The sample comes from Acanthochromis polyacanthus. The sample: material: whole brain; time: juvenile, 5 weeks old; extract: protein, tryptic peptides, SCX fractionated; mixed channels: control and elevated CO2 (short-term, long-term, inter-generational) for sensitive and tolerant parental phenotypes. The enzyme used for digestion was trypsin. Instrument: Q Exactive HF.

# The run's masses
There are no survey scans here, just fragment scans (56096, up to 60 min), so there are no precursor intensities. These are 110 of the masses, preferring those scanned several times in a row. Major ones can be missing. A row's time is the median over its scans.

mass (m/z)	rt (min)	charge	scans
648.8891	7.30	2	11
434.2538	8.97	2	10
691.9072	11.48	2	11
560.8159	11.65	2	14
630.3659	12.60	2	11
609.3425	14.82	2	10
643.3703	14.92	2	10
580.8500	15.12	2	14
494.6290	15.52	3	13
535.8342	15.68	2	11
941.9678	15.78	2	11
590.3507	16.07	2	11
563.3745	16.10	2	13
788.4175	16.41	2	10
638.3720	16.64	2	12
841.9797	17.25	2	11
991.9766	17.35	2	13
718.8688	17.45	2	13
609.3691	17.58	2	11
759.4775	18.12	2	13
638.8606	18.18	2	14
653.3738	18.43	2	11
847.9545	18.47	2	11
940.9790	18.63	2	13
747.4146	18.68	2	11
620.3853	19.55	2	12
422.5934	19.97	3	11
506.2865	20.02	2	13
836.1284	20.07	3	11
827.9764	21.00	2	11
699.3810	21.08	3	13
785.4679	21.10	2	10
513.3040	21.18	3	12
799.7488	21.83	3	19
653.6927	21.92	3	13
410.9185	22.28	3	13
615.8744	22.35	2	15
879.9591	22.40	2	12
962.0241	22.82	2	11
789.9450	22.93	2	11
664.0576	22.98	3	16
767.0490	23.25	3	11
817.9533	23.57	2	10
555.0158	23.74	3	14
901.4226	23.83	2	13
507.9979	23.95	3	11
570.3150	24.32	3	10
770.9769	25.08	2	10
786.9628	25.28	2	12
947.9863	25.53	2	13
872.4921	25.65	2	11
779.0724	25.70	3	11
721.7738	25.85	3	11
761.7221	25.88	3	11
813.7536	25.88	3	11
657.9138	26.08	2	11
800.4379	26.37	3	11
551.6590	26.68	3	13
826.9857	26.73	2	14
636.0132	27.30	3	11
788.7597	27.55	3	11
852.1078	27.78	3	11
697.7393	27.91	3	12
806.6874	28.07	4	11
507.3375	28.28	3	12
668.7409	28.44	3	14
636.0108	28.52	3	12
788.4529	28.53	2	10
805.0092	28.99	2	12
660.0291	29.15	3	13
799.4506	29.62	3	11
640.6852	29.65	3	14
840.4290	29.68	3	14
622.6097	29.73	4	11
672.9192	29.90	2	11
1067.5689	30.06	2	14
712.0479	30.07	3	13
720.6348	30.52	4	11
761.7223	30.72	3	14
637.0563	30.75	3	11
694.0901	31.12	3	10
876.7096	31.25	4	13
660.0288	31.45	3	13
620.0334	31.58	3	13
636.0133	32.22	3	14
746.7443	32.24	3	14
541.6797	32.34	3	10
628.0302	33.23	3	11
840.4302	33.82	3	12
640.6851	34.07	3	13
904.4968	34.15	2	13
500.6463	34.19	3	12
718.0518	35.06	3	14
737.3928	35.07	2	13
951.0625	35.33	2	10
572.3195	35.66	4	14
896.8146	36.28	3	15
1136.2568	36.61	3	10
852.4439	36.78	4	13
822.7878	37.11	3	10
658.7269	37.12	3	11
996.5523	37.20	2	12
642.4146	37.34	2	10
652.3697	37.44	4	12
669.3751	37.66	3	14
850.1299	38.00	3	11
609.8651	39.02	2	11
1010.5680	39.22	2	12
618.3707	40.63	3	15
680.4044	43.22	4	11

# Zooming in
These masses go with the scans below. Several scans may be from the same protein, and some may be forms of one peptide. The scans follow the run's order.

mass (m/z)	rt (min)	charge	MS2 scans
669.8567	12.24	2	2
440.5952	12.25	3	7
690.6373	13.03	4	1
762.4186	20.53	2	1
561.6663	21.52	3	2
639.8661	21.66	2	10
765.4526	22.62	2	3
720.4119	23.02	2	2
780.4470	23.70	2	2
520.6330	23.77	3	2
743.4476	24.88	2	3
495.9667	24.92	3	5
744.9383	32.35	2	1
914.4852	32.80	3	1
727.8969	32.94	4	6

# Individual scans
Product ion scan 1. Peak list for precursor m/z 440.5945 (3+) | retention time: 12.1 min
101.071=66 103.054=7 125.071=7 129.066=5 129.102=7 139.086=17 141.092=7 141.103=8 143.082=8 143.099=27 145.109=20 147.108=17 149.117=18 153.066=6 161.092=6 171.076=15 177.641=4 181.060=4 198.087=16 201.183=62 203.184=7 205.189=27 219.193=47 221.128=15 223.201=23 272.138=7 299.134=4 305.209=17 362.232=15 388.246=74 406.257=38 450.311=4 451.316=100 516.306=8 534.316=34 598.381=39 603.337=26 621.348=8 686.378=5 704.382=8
Fragment ions: -
Matches: no peptide assigned

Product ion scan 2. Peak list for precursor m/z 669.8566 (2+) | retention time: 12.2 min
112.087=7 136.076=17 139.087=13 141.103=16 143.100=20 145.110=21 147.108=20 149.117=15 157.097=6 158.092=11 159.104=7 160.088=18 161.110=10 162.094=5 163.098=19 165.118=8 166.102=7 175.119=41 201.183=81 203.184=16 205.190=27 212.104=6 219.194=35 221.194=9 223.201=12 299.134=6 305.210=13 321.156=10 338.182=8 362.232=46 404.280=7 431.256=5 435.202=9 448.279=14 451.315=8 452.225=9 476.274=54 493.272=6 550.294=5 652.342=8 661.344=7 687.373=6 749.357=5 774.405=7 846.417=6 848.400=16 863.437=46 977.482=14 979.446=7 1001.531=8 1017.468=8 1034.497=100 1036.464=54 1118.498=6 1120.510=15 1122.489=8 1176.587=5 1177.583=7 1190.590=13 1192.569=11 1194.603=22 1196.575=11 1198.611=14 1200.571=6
Fragment ions: 175.119: y1 +R; 338.182: y2 +Y; 452.225: y3 +N; 652.342: y5 +SL; 863.437: y7 +PN; 977.482: y8 +N; 362.232: b1 +[iTRAQ8plex]-G; 476.274: b2 +N; 687.373: b4 +PN; 774.405: b5 +S; 1001.531: b7 +LN; 158.092: y1-NH3; 321.156: y2-NH3; 435.202: y3-NH3; 749.357: y6-NH3; 846.417: y7-NH3; 448.279: a2; 661.344: parent-NH3^2; 299.134: internal-PNS; 112.087: R-NH3 immonium; 136.076: Y immonium; 305.210: tag ion
Matches:
* [iTRAQ8plex]-GNPNSLNYR [99%]
Source protein: inorganic diphosphatase (A0A3Q1G7W8)

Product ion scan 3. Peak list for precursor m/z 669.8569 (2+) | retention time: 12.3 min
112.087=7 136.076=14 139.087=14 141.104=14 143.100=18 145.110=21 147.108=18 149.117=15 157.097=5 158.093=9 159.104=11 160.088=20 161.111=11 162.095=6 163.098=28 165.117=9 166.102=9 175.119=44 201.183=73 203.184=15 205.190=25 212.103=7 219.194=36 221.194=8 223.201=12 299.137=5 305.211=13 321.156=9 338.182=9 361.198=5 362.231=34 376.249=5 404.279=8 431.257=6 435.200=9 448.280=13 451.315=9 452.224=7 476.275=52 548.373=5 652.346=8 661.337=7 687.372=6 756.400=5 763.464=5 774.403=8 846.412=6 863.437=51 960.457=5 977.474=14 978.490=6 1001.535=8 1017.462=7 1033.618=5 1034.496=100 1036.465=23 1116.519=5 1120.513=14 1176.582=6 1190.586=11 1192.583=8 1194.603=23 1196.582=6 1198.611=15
Same precursor as scan 2 and at about the same time. Shared peaks include scan 2's b5, b7, y1, y2, y3, y5, y7 and y8.
Fragment ions: 175.119: y1 +R; 338.182: y2 +Y; 452.224: y3 +N; 652.346: y5 +SL; 863.437: y7 +PN; 977.474: y8 +N; 362.231: b1 +[iTRAQ8plex]-G; 476.275: b2 +N; 687.372: b4 +PN; 774.403: b5 +S; 1001.535: b7 +LN; 158.093: y1-NH3; 321.156: y2-NH3; 435.200: y3-NH3; 846.412: y7-NH3; 960.457: y8-NH3; 756.400: b5-H2O; 448.280: a2; 661.337: parent-NH3^2; 299.137: internal-PNS; 112.087: R-NH3 immonium; 136.076: Y immonium; 305.211: tag ion
Matches:
* [iTRAQ8plex]-GNPNSLNYR [99%]
Source protein: inorganic diphosphatase (A0A3Q1G7W8)

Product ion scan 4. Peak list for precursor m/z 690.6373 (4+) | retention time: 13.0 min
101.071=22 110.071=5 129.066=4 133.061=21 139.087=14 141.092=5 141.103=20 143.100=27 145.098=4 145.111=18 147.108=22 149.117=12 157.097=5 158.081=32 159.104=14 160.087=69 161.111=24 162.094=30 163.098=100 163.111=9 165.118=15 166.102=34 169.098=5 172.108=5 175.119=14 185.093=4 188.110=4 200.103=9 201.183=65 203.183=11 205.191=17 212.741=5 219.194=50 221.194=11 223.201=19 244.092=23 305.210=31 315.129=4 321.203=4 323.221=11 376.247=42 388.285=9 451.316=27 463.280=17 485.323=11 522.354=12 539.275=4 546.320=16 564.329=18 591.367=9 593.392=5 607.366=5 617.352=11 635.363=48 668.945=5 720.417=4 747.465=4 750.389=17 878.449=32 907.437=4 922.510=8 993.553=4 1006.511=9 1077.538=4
Fragment ions: 451.316: y1 +K[iTRAQ8plex]; 522.354: y2 +A; 593.392: y3 +A; 376.247: b1 +[iTRAQ8plex]-A; 463.280: b2 +S; 564.329: b3 +T; 635.363: b4 +A; 750.389: b5 +N[Deamidated]; 878.449: b6 +Q; 1006.511: b7 +Q; 1077.538: b8 +A; 546.320: b3-H2O; 617.352: b4-H2O; 607.366: a4; 315.129: internal-AN[Deamidated]Q; 720.417: internal-ESAK[iTRAQ8plex]; 101.071: Q immonium; 305.210: tag ion
Matches:
* [iTRAQ8plex]-ASTAN[Deamidated]QQAATTESAK[iTRAQ8plex]PAAK[iTRAQ8plex] [98%]
Source protein: 1-phosphatidylinositol 4,5-bisphosphate phosphodiesterase (A0A3Q1G8B1)

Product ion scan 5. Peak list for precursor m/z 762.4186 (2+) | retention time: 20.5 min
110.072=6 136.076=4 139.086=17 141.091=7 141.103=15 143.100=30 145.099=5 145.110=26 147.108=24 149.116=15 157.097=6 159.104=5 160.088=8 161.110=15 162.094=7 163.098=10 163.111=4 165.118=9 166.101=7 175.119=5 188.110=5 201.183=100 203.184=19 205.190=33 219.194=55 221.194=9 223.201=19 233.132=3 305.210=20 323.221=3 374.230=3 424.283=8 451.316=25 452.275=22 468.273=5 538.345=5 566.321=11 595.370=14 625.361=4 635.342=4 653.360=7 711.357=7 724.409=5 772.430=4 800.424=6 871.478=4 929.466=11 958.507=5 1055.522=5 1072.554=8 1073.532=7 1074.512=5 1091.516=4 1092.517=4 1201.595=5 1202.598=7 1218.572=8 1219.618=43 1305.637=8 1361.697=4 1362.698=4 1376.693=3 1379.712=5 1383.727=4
Fragment ions: 451.316: y1 +K[iTRAQ8plex]; 538.345: y2 +S; 595.370: y3 +G; 724.409: y4 +E; 871.478: y5 +F; 958.507: y6 +S; 1072.554: y7 +N; 452.275: b1 +[iTRAQ8plex]-F; 566.321: b2 +N; 653.360: b3 +S; 800.424: b4 +F; 929.466: b5 +E; 1073.532: b7 +GS; 635.342: b3-H2O; 1055.522: b7-H2O; 424.283: a1; 625.361: a3; 772.430: a4; 305.210: tag ion
Matches:
* [iTRAQ8plex]-FNSFEGSK[iTRAQ8plex] [99%]
Source protein: 1-phosphatidylinositol 4,5-bisphosphate phosphodiesterase (A0A3Q1G8B1)

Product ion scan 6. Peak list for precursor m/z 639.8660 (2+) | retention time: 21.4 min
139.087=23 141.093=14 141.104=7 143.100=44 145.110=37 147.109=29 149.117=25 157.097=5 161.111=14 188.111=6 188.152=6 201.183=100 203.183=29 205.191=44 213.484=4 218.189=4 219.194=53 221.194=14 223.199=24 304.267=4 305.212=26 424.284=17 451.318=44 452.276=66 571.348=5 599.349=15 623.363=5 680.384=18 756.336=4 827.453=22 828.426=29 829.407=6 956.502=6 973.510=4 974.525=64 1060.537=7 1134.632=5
Fragment ions: -
Matches: unknown

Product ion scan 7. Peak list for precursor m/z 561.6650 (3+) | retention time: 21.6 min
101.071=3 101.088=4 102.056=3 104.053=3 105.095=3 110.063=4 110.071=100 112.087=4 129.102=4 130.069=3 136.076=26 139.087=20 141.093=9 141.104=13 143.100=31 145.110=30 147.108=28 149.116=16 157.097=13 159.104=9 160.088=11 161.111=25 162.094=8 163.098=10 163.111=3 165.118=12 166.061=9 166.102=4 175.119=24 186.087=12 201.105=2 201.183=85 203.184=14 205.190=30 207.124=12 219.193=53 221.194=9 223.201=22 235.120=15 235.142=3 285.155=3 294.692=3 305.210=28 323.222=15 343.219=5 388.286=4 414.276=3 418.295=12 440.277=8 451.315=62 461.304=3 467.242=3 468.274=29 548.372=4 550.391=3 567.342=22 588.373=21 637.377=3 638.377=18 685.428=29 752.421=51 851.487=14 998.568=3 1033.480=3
Fragment ions: 451.315: y1 +K[iTRAQ8plex]; 588.373: y2 +H; 294.692: y2^2; 685.428: y3 +P; 343.219: y3^2; 468.274: b1 +[iTRAQ8plex]-Y; 567.342: b2 +V; 638.377: b3 +A; 752.421: b4 +N; 851.487: b5 +V; 998.568: b6 +F; 440.277: a1; 285.155: internal-VAN; 110.071: H immonium; 136.076: Y immonium; 305.210: tag ion
Matches:
* [iTRAQ8plex]-YVANVFPHK[iTRAQ8plex] [99%]
Source protein: inorganic diphosphatase (A0A3Q1G7W8)

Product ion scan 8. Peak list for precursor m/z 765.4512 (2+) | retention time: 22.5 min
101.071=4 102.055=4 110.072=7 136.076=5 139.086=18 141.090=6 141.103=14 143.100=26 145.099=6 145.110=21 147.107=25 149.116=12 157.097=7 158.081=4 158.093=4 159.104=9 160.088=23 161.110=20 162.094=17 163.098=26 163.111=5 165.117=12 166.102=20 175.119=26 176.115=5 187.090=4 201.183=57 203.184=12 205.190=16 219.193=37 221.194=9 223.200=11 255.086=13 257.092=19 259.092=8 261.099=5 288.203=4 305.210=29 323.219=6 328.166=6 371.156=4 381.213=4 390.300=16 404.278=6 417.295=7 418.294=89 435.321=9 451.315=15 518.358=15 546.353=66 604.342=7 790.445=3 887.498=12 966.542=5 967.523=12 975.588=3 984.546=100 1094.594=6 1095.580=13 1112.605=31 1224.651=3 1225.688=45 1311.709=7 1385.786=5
Fragment ions: 175.119: y1 +R; 288.203: y2 +L; 604.342: y5 +SQT; 790.445: y7 +SV; 887.498: y8 +P; 984.546: y9 +P; 1112.605: y10 +Q; 418.294: b1 +[iTRAQ8plex]-L; 546.353: b2 +Q; 158.093: y1-NH3; 966.542: y9-H2O; 967.523: y9-NH3; 1094.594: y10-H2O; 1095.580: y10-NH3; 390.300: a1; 518.358: a2; 381.213: internal-PPSV; 101.071: Q immonium
Matches:
* [iTRAQ8plex]-LQPPSVSQTLR [99%]
Source protein: 1-phosphatidylinositol 4,5-bisphosphate phosphodiesterase (A0A3Q1G8B1)

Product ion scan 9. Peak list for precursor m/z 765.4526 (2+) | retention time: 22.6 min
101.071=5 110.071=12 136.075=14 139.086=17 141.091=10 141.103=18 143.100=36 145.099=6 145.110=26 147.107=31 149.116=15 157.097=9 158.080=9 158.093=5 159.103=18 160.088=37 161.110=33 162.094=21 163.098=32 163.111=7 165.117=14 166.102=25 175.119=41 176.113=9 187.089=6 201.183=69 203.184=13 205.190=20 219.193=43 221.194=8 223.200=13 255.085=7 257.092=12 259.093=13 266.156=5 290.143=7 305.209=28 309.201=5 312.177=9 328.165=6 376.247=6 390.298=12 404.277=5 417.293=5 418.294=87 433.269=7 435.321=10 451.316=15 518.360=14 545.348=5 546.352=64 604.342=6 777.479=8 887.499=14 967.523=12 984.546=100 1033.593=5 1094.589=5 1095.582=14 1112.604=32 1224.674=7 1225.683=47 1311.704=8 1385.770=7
Same precursor as scan 8 and at about the same time. Recurring here: scan 8's b1, b2, y1, y5, y8, y9 and y10.
Fragment ions: 175.119: y1 +R; 604.342: y5; 887.499: y8 +PSV; 984.546: y9 +P; 1112.604: y10 +Q; 418.294: b1 +[iTRAQ8plex]-L; 546.352: b2 +Q; 158.093: y1-NH3; 967.523: y9-NH3; 1094.589: y10-H2O; 1095.582: y10-NH3; 1224.674: b9-H2O; 1225.683: b9-NH3; 390.298: a1; 518.360: a2; 101.071: Q immonium
Matches:
* [iTRAQ8plex]-LQPPSVSQTLR [99%]
Source protein: 1-phosphatidylinositol 4,5-bisphosphate phosphodiesterase (A0A3Q1G8B1)

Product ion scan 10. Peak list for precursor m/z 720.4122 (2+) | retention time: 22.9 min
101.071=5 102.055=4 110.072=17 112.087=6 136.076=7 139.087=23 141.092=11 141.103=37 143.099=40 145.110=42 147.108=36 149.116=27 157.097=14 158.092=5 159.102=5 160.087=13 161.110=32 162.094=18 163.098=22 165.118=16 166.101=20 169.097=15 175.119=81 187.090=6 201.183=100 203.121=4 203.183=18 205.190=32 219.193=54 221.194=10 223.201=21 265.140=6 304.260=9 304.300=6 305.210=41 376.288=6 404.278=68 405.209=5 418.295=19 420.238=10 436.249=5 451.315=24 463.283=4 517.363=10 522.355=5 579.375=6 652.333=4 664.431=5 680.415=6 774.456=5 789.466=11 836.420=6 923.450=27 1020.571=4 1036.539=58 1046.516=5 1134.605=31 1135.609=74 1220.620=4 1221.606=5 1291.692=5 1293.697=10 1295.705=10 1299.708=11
Fragment ions: 175.119: y1 +R; 405.209: y3 +TE; 836.420: y7; 923.450: y8 +S; 1036.539: y9 +I; 404.278: b1 +[iTRAQ8plex]-V; 517.363: b2 +I; 789.466: b5 +SGQ; 158.092: y1-NH3; 376.288: a1; 101.071: Q immonium; 102.055: E immonium; 112.087: R-NH3 immonium; 305.210: tag ion
Matches:
* [iTRAQ8plex]-VISGQFVTER [99%]
Source protein: 1-phosphatidylinositol 4,5-bisphosphate phosphodiesterase (A0A3Q1G8B1)

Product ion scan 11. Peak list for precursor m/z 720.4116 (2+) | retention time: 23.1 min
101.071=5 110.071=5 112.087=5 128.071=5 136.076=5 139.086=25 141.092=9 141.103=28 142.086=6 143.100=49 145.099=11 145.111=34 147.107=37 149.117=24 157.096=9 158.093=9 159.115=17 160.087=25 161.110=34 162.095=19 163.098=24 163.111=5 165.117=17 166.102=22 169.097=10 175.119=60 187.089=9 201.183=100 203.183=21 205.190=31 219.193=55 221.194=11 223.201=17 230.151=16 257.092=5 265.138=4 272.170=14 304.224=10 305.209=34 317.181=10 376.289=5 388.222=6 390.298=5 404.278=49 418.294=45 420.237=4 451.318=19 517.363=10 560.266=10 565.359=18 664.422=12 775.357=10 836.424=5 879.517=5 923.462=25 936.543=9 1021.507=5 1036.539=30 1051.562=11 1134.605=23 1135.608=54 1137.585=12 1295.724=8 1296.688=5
Same precursor as scan 10 and at about the same time. The peaks in common include scan 10's b1, b2, y1, y7, y8 and y9.
Fragment ions: 175.119: y1 +R; 836.424: y7; 923.462: y8 +S; 1036.539: y9 +I; 404.278: b1 +[iTRAQ8plex]-V; 517.363: b2 +I; 936.543: b6; 158.093: y1-NH3; 376.289: a1; 101.071: Q immonium; 112.087: R-NH3 immonium; 305.209: tag ion
Matches:
* [iTRAQ8plex]-VISGQFVTER [99%]
Source protein: 1-phosphatidylinositol 4,5-bisphosphate phosphodiesterase (A0A3Q1G8B1)

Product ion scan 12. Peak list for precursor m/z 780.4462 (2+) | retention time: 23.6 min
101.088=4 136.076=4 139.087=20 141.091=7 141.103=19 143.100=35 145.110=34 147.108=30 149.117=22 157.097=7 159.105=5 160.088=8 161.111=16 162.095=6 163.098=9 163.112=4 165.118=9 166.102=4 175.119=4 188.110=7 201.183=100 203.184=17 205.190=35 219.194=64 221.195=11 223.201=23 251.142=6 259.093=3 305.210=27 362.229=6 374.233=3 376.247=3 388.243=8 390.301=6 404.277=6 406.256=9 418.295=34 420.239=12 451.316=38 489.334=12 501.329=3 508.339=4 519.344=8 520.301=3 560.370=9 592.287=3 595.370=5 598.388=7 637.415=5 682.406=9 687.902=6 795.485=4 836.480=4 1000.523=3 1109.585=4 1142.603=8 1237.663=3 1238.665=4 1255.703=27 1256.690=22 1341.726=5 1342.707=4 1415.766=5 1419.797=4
Fragment ions: 451.316: y1 +K[iTRAQ8plex]; 508.339: y2 +G; 595.370: y3 +S; 1000.523: y6 +FEE; 1142.603: y8 +AA; 418.295: b1 +[iTRAQ8plex]-I; 489.334: b2 +A; 560.370: b3 +A; 836.480: b5 +FE; 1109.585: b8 +ESG; 390.301: a1; 305.210: tag ion
Matches:
* [iTRAQ8plex]-IAAFEESGK[iTRAQ8plex] [99%]
Source protein: 1-phosphatidylinositol 4,5-bisphosphate phosphodiesterase (A0A3Q1G8B1)

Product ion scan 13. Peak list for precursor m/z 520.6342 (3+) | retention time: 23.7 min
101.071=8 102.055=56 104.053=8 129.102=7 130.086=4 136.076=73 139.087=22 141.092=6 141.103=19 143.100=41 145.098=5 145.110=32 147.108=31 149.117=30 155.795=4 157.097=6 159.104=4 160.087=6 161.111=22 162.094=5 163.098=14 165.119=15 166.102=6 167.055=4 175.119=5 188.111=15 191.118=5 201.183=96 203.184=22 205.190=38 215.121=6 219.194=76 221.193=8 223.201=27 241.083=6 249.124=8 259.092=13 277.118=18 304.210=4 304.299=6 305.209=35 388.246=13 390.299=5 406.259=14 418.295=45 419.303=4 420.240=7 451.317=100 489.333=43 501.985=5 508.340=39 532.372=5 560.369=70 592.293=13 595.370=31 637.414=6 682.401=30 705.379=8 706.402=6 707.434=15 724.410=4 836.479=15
Same neutral mass as scan 12, at another charge and at about the same time. Recurring here: scan 12's b1, b2, b3, b5, y1, y2 and y3.
Fragment ions: 451.317: y1 +K[iTRAQ8plex]; 508.340: y2 +G; 595.370: y3 +S; 724.410: y4 +E; 418.295: b1 +[iTRAQ8plex]-I; 489.333: b2 +A; 560.369: b3 +A; 707.434: b4 +F; 836.479: b5 +E; 706.402: y4-H2O; 390.299: a1; 532.372: a3; 102.055: E immonium; 305.209: tag ion
Matches:
* [iTRAQ8plex]-IAAFEESGK[iTRAQ8plex] [99%]
Source protein: 1-phosphatidylinositol 4,5-bisphosphate phosphodiesterase (A0A3Q1G8B1)

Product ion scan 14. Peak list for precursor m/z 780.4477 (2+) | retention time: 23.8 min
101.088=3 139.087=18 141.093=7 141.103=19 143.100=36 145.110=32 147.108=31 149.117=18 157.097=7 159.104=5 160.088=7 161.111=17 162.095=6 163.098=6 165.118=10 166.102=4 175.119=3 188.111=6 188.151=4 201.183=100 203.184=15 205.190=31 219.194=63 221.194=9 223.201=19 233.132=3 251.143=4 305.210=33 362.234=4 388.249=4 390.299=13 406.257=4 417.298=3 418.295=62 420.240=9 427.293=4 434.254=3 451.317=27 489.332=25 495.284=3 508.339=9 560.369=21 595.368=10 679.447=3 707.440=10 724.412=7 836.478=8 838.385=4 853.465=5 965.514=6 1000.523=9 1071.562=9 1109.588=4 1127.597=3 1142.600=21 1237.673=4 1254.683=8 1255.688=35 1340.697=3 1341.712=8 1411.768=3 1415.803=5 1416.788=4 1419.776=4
The same neutral mass as scan 13, at another charge and at about the same time. Recurring here: that scan's b2, b3, b4, b5, y1, y2, y3 and y4.
Fragment ions: 451.317: y1 +K[iTRAQ8plex]; 508.339: y2 +G; 595.368: y3 +S; 724.412: y4 +E; 853.465: y5 +E; 1000.523: y6 +F; 1071.562: y7 +A; 1142.600: y8 +A; 418.295: b1 +[iTRAQ8plex]-I; 489.332: b2 +A; 560.369: b3 +A; 707.440: b4 +F; 836.478: b5 +E; 965.514: b6 +E; 1109.588: b8 +SG; 390.299: a1; 679.447: a4; 305.210: tag ion
Matches:
* [iTRAQ8plex]-IAAFEESGK[iTRAQ8plex] [99%]
Source protein: 1-phosphatidylinositol 4,5-bisphosphate phosphodiesterase (A0A3Q1G8B1)

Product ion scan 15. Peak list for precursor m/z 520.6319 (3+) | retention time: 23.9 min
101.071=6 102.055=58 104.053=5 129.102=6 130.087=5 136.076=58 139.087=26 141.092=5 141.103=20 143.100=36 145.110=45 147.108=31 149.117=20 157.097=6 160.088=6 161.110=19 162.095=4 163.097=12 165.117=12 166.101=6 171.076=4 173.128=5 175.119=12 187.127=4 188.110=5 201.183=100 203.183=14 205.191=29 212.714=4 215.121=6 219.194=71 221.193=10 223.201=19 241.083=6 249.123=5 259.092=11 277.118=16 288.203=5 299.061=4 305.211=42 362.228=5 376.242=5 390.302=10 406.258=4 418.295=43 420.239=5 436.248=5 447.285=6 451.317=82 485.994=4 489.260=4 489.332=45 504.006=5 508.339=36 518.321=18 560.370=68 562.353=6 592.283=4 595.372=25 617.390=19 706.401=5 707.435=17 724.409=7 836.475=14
The same neutral mass as scan 12, at another charge and at about the same time. Shared peaks include scan 12's b1, b2, b3, b5, y1, y2 and y3.
Fragment ions: 451.317: y1 +K[iTRAQ8plex]; 508.339: y2 +G; 595.372: y3 +S; 724.409: y4 +E; 418.295: b1 +[iTRAQ8plex]-I; 489.332: b2 +A; 560.370: b3 +A; 707.435: b4 +F; 836.475: b5 +E; 706.401: y4-H2O; 390.302: a1; 102.055: E immonium; 305.211: tag ion
Matches:
* [iTRAQ8plex]-IAAFEESGK[iTRAQ8plex] [99%]
Source protein: 1-phosphatidylinositol 4,5-bisphosphate phosphodiesterase (A0A3Q1G8B1)

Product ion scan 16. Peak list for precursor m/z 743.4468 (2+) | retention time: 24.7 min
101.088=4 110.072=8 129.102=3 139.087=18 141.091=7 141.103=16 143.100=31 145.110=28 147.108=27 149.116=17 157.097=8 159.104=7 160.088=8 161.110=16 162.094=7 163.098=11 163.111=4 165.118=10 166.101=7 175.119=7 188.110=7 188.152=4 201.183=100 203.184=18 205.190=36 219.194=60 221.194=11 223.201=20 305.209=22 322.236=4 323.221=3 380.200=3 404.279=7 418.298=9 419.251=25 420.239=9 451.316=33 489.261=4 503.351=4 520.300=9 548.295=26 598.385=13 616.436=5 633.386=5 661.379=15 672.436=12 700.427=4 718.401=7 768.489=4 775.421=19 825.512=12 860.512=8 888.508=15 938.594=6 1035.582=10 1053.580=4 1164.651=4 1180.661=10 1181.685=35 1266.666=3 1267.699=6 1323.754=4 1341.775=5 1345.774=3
Fragment ions: 451.316: y1 +K[iTRAQ8plex]; 598.385: y2 +F; 768.489: y4 +GI; 825.512: y5 +G; 938.594: y6 +L; 419.251: b1 +[iTRAQ8plex]-N; 548.295: b2 +E; 661.379: b3 +L; 718.401: b4 +G; 775.421: b5 +G; 888.508: b6 +I; 1035.582: b7 +F; 520.300: a2; 633.386: a3; 860.512: a6; 305.209: tag ion
Matches:
* [iTRAQ8plex]-NELGGIFK[iTRAQ8plex] [99%]
Source protein: 1-phosphatidylinositol 4,5-bisphosphate phosphodiesterase (A0A3Q1G8B1)

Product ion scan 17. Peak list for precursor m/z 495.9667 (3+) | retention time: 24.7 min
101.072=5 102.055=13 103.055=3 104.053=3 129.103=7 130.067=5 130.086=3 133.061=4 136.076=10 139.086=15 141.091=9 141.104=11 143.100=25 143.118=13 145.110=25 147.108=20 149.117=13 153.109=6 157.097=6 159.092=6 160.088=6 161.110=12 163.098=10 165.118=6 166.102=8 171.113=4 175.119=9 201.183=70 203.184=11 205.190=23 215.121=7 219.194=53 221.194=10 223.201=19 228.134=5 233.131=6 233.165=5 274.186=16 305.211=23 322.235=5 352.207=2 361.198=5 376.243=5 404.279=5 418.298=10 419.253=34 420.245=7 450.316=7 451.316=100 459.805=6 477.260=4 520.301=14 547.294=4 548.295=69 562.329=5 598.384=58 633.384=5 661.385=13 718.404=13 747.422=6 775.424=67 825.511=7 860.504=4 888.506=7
The same neutral mass as scan 16, in a different charge state and at about the same time. Shared peaks include that scan's b2, b3, b4, b5, b6, y1, y2 and y5.
Fragment ions: 451.316: y1 +K[iTRAQ8plex]; 598.384: y2 +F; 825.511: y5 +GGI; 419.253: b1 +[iTRAQ8plex]-N; 548.295: b2 +E; 661.385: b3 +L; 718.404: b4 +G; 775.424: b5 +G; 888.506: b6 +I; 520.301: a2; 633.384: a3; 747.422: a5; 143.118: internal-LG-CO; 171.113: internal-LG; 228.134: internal-LGG; 102.055: E immonium; 305.211: tag ion
Matches:
* [iTRAQ8plex]-NELGGIFK[iTRAQ8plex] [99%]
Source protein: 1-phosphatidylinositol 4,5-bisphosphate phosphodiesterase (A0A3Q1G8B1)

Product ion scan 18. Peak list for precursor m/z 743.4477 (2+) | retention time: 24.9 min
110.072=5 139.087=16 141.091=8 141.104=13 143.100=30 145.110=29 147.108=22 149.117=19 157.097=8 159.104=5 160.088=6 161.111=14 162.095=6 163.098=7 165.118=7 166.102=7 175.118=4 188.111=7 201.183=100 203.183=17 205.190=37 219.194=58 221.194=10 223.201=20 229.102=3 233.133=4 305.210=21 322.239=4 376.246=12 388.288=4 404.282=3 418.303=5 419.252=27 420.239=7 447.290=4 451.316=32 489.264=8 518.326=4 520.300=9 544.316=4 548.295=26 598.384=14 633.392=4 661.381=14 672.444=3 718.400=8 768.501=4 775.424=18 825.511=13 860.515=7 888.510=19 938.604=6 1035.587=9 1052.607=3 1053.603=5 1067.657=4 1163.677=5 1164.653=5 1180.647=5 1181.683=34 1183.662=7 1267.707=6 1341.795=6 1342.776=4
The same precursor as scan 16 and at about the same time. The peaks in common include that scan's b5, b6, b7, y1, y2, y4, y5 and y6.
Fragment ions: 451.316: y1 +K[iTRAQ8plex]; 598.384: y2 +F; 768.501: y4 +GI; 825.511: y5 +G; 938.604: y6 +L; 1067.657: y7 +E; 419.252: b1 +[iTRAQ8plex]-N; 548.295: b2 +E; 661.381: b3 +L; 718.400: b4 +G; 775.424: b5 +G; 888.510: b6 +I; 1035.587: b7 +F; 520.300: a2; 633.392: a3; 860.515: a6; 305.210: tag ion
Matches:
* [iTRAQ8plex]-NELGGIFK[iTRAQ8plex] [99%]
Source protein: 1-phosphatidylinositol 4,5-bisphosphate phosphodiesterase (A0A3Q1G8B1)

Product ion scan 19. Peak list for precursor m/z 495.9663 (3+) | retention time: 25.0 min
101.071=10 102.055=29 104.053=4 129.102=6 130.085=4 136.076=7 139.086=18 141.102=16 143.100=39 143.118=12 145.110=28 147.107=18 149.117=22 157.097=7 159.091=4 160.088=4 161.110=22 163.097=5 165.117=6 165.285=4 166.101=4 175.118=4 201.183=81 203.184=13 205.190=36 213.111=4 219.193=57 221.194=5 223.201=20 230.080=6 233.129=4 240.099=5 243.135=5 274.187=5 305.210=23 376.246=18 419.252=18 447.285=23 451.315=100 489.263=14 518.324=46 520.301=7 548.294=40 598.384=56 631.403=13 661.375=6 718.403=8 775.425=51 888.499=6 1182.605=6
The same precursor as scan 17 and at about the same time. The peaks in common include scan 17's b1, b2, b3, b4, b5, b6, y1 and y2.
Fragment ions: 451.315: y1 +K[iTRAQ8plex]; 598.384: y2 +F; 419.252: b1 +[iTRAQ8plex]-N; 548.294: b2 +E; 661.375: b3 +L; 718.403: b4 +G; 775.425: b5 +G; 888.499: b6 +I; 520.301: a2; 102.055: E immonium; 305.210: tag ion
Matches:
* [iTRAQ8plex]-NELGGIFK[iTRAQ8plex] [99%]
Source protein: 1-phosphatidylinositol 4,5-bisphosphate phosphodiesterase (A0A3Q1G8B1)

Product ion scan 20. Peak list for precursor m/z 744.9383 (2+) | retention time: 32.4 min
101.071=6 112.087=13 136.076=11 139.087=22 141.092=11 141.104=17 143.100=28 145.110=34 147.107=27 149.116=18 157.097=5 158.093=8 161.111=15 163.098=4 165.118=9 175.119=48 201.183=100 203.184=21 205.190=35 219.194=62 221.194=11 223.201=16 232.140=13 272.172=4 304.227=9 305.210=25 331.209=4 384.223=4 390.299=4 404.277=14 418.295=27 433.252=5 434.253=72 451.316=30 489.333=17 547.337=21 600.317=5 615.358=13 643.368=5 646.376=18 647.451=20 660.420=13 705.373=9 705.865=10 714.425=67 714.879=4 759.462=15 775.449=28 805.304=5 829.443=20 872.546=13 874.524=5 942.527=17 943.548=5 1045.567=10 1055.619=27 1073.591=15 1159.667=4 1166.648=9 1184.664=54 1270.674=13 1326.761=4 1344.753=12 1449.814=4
Fragment ions: 175.119: y1 +R; 232.140: y2 +G; 331.209: y3 +V; 615.358: y6 +GNL; 714.425: y7 +V; 829.443: y8 +D; 942.527: y9 +L; 1055.619: y10 +L; 434.253: b1 +[iTRAQ8plex]-E; 547.337: b2 +L; 660.420: b3 +L; 775.449: b4 +D; 874.524: b5 +V; 1045.567: b7 +GN; 158.093: y1-NH3; 384.223: internal-VGNL; 112.087: R-NH3 immonium; 305.210: tag ion
Matches:
* [iTRAQ8plex]-ELLDVGNLVGR [99%]
Source protein: 1-phosphatidylinositol 4,5-bisphosphate phosphodiesterase (A0A3Q1G8B1)

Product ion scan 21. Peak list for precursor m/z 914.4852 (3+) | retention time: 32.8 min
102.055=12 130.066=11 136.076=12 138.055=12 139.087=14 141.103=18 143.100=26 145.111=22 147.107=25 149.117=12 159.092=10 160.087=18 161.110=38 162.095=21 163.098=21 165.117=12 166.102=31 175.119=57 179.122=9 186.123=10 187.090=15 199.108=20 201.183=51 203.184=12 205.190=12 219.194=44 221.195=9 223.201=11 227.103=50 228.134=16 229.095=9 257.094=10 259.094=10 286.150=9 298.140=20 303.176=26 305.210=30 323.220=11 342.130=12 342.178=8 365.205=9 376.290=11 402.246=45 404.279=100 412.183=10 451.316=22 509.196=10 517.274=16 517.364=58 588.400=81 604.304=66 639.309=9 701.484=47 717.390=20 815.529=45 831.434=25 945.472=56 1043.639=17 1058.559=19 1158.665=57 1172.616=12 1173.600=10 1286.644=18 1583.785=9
Fragment ions: 175.119: y1 +R; 303.176: y2 +Q; 402.246: y3 +V; 517.274: y4 +D; 604.304: y5 +S; 717.390: y6 +I; 831.434: y7 +N; 945.472: y8 +N; 1058.559: y9 +L; 1172.616: y10 +N; 1286.644: y11 +N; 1583.785: y14 +PEA; 404.279: b1 +[iTRAQ8plex]-V; 517.364: b2 +I; 588.400: b3 +A; 701.484: b4 +I; 815.529: b5 +N; 1043.639: b7 +VE; 1158.665: b8 +D; 286.150: y2-NH3; 376.290: a1; 199.108: internal-PE-CO; 227.103: internal-PE; 228.134: internal-IN; 229.095: internal-NN; 298.140: internal-PEA; 342.130: internal-EDP; 342.178: internal-NNL; 412.183: internal-PEAN; 639.309: internal-PEANNL; 102.055: E immonium; 305.210: tag ion
Matches:
* [iTRAQ8plex]-VIAINVEDPEANNLNNISDVQR [99%]
Source protein: inorganic diphosphatase (A0A3Q1G7W8)

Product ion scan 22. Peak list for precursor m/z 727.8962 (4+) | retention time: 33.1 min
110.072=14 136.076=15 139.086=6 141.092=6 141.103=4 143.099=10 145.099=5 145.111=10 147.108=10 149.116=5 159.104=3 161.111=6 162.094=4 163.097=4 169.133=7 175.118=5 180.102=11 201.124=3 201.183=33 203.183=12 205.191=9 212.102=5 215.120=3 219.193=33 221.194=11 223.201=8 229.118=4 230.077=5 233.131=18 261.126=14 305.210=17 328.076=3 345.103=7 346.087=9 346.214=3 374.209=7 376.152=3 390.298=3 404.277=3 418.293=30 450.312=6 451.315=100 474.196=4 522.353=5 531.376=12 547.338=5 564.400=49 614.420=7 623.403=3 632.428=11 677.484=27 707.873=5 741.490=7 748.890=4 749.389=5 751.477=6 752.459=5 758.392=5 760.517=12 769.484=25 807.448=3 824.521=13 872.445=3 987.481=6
Fragment ions: -
Matches: unassigned

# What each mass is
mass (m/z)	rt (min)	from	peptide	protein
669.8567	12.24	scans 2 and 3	[iTRAQ8plex]-GNPNSLNYR	inorganic diphosphatase (A0A3Q1G7W8)
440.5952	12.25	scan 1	unlabelled	-
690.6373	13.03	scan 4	[iTRAQ8plex]-ASTAN[Deamidated]QQAATTESAK[iTRAQ8plex]PAAK[iTRAQ8plex]	1-phosphatidylinositol 4,5-bisphosphate phosphodiesterase (A0A3Q1G8B1)
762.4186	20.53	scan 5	[iTRAQ8plex]-FNSFEGSK[iTRAQ8plex]	1-phosphatidylinositol 4,5-bisphosphate phosphodiesterase (A0A3Q1G8B1)
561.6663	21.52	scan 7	[iTRAQ8plex]-YVANVFPHK[iTRAQ8plex]	inorganic diphosphatase (A0A3Q1G7W8)
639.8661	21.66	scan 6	unlabelled	-
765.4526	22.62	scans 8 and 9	[iTRAQ8plex]-LQPPSVSQTLR	1-phosphatidylinositol 4,5-bisphosphate phosphodiesterase (A0A3Q1G8B1)
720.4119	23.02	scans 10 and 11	[iTRAQ8plex]-VISGQFVTER	1-phosphatidylinositol 4,5-bisphosphate phosphodiesterase (A0A3Q1G8B1)
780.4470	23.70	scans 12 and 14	[iTRAQ8plex]-IAAFEESGK[iTRAQ8plex]	1-phosphatidylinositol 4,5-bisphosphate phosphodiesterase (A0A3Q1G8B1)
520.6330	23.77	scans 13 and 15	[iTRAQ8plex]-IAAFEESGK[iTRAQ8plex]	1-phosphatidylinositol 4,5-bisphosphate phosphodiesterase (A0A3Q1G8B1)
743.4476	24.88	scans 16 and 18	[iTRAQ8plex]-NELGGIFK[iTRAQ8plex]	1-phosphatidylinositol 4,5-bisphosphate phosphodiesterase (A0A3Q1G8B1)
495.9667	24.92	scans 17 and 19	[iTRAQ8plex]-NELGGIFK[iTRAQ8plex]	1-phosphatidylinositol 4,5-bisphosphate phosphodiesterase (A0A3Q1G8B1)
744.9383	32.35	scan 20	[iTRAQ8plex]-ELLDVGNLVGR	1-phosphatidylinositol 4,5-bisphosphate phosphodiesterase (A0A3Q1G8B1)
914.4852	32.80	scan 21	[iTRAQ8plex]-VIAINVEDPEANNLNNISDVQR	inorganic diphosphatase (A0A3Q1G7W8)
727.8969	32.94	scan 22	unlabelled	-

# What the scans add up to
- Scans 2, 3, 7 and 21: 3 peptides of inorganic diphosphatase (A0A3Q1G7W8). These scans cover residues 9-17, 81-89 and 157-178 of its 291 residues.
- Scans 4, 5, 8, 9, 10, 11, 12, 13, 14, 15, 16, 17, 18, 19 and 20: 7 peptides of 1-phosphatidylinositol 4,5-bisphosphate phosphodiesterase (A0A3Q1G8B1). These scans cover residues 13-23, 89-99, 225-232, 545-552, 675-684, 741-749 and 876-894 of its 1162 residues.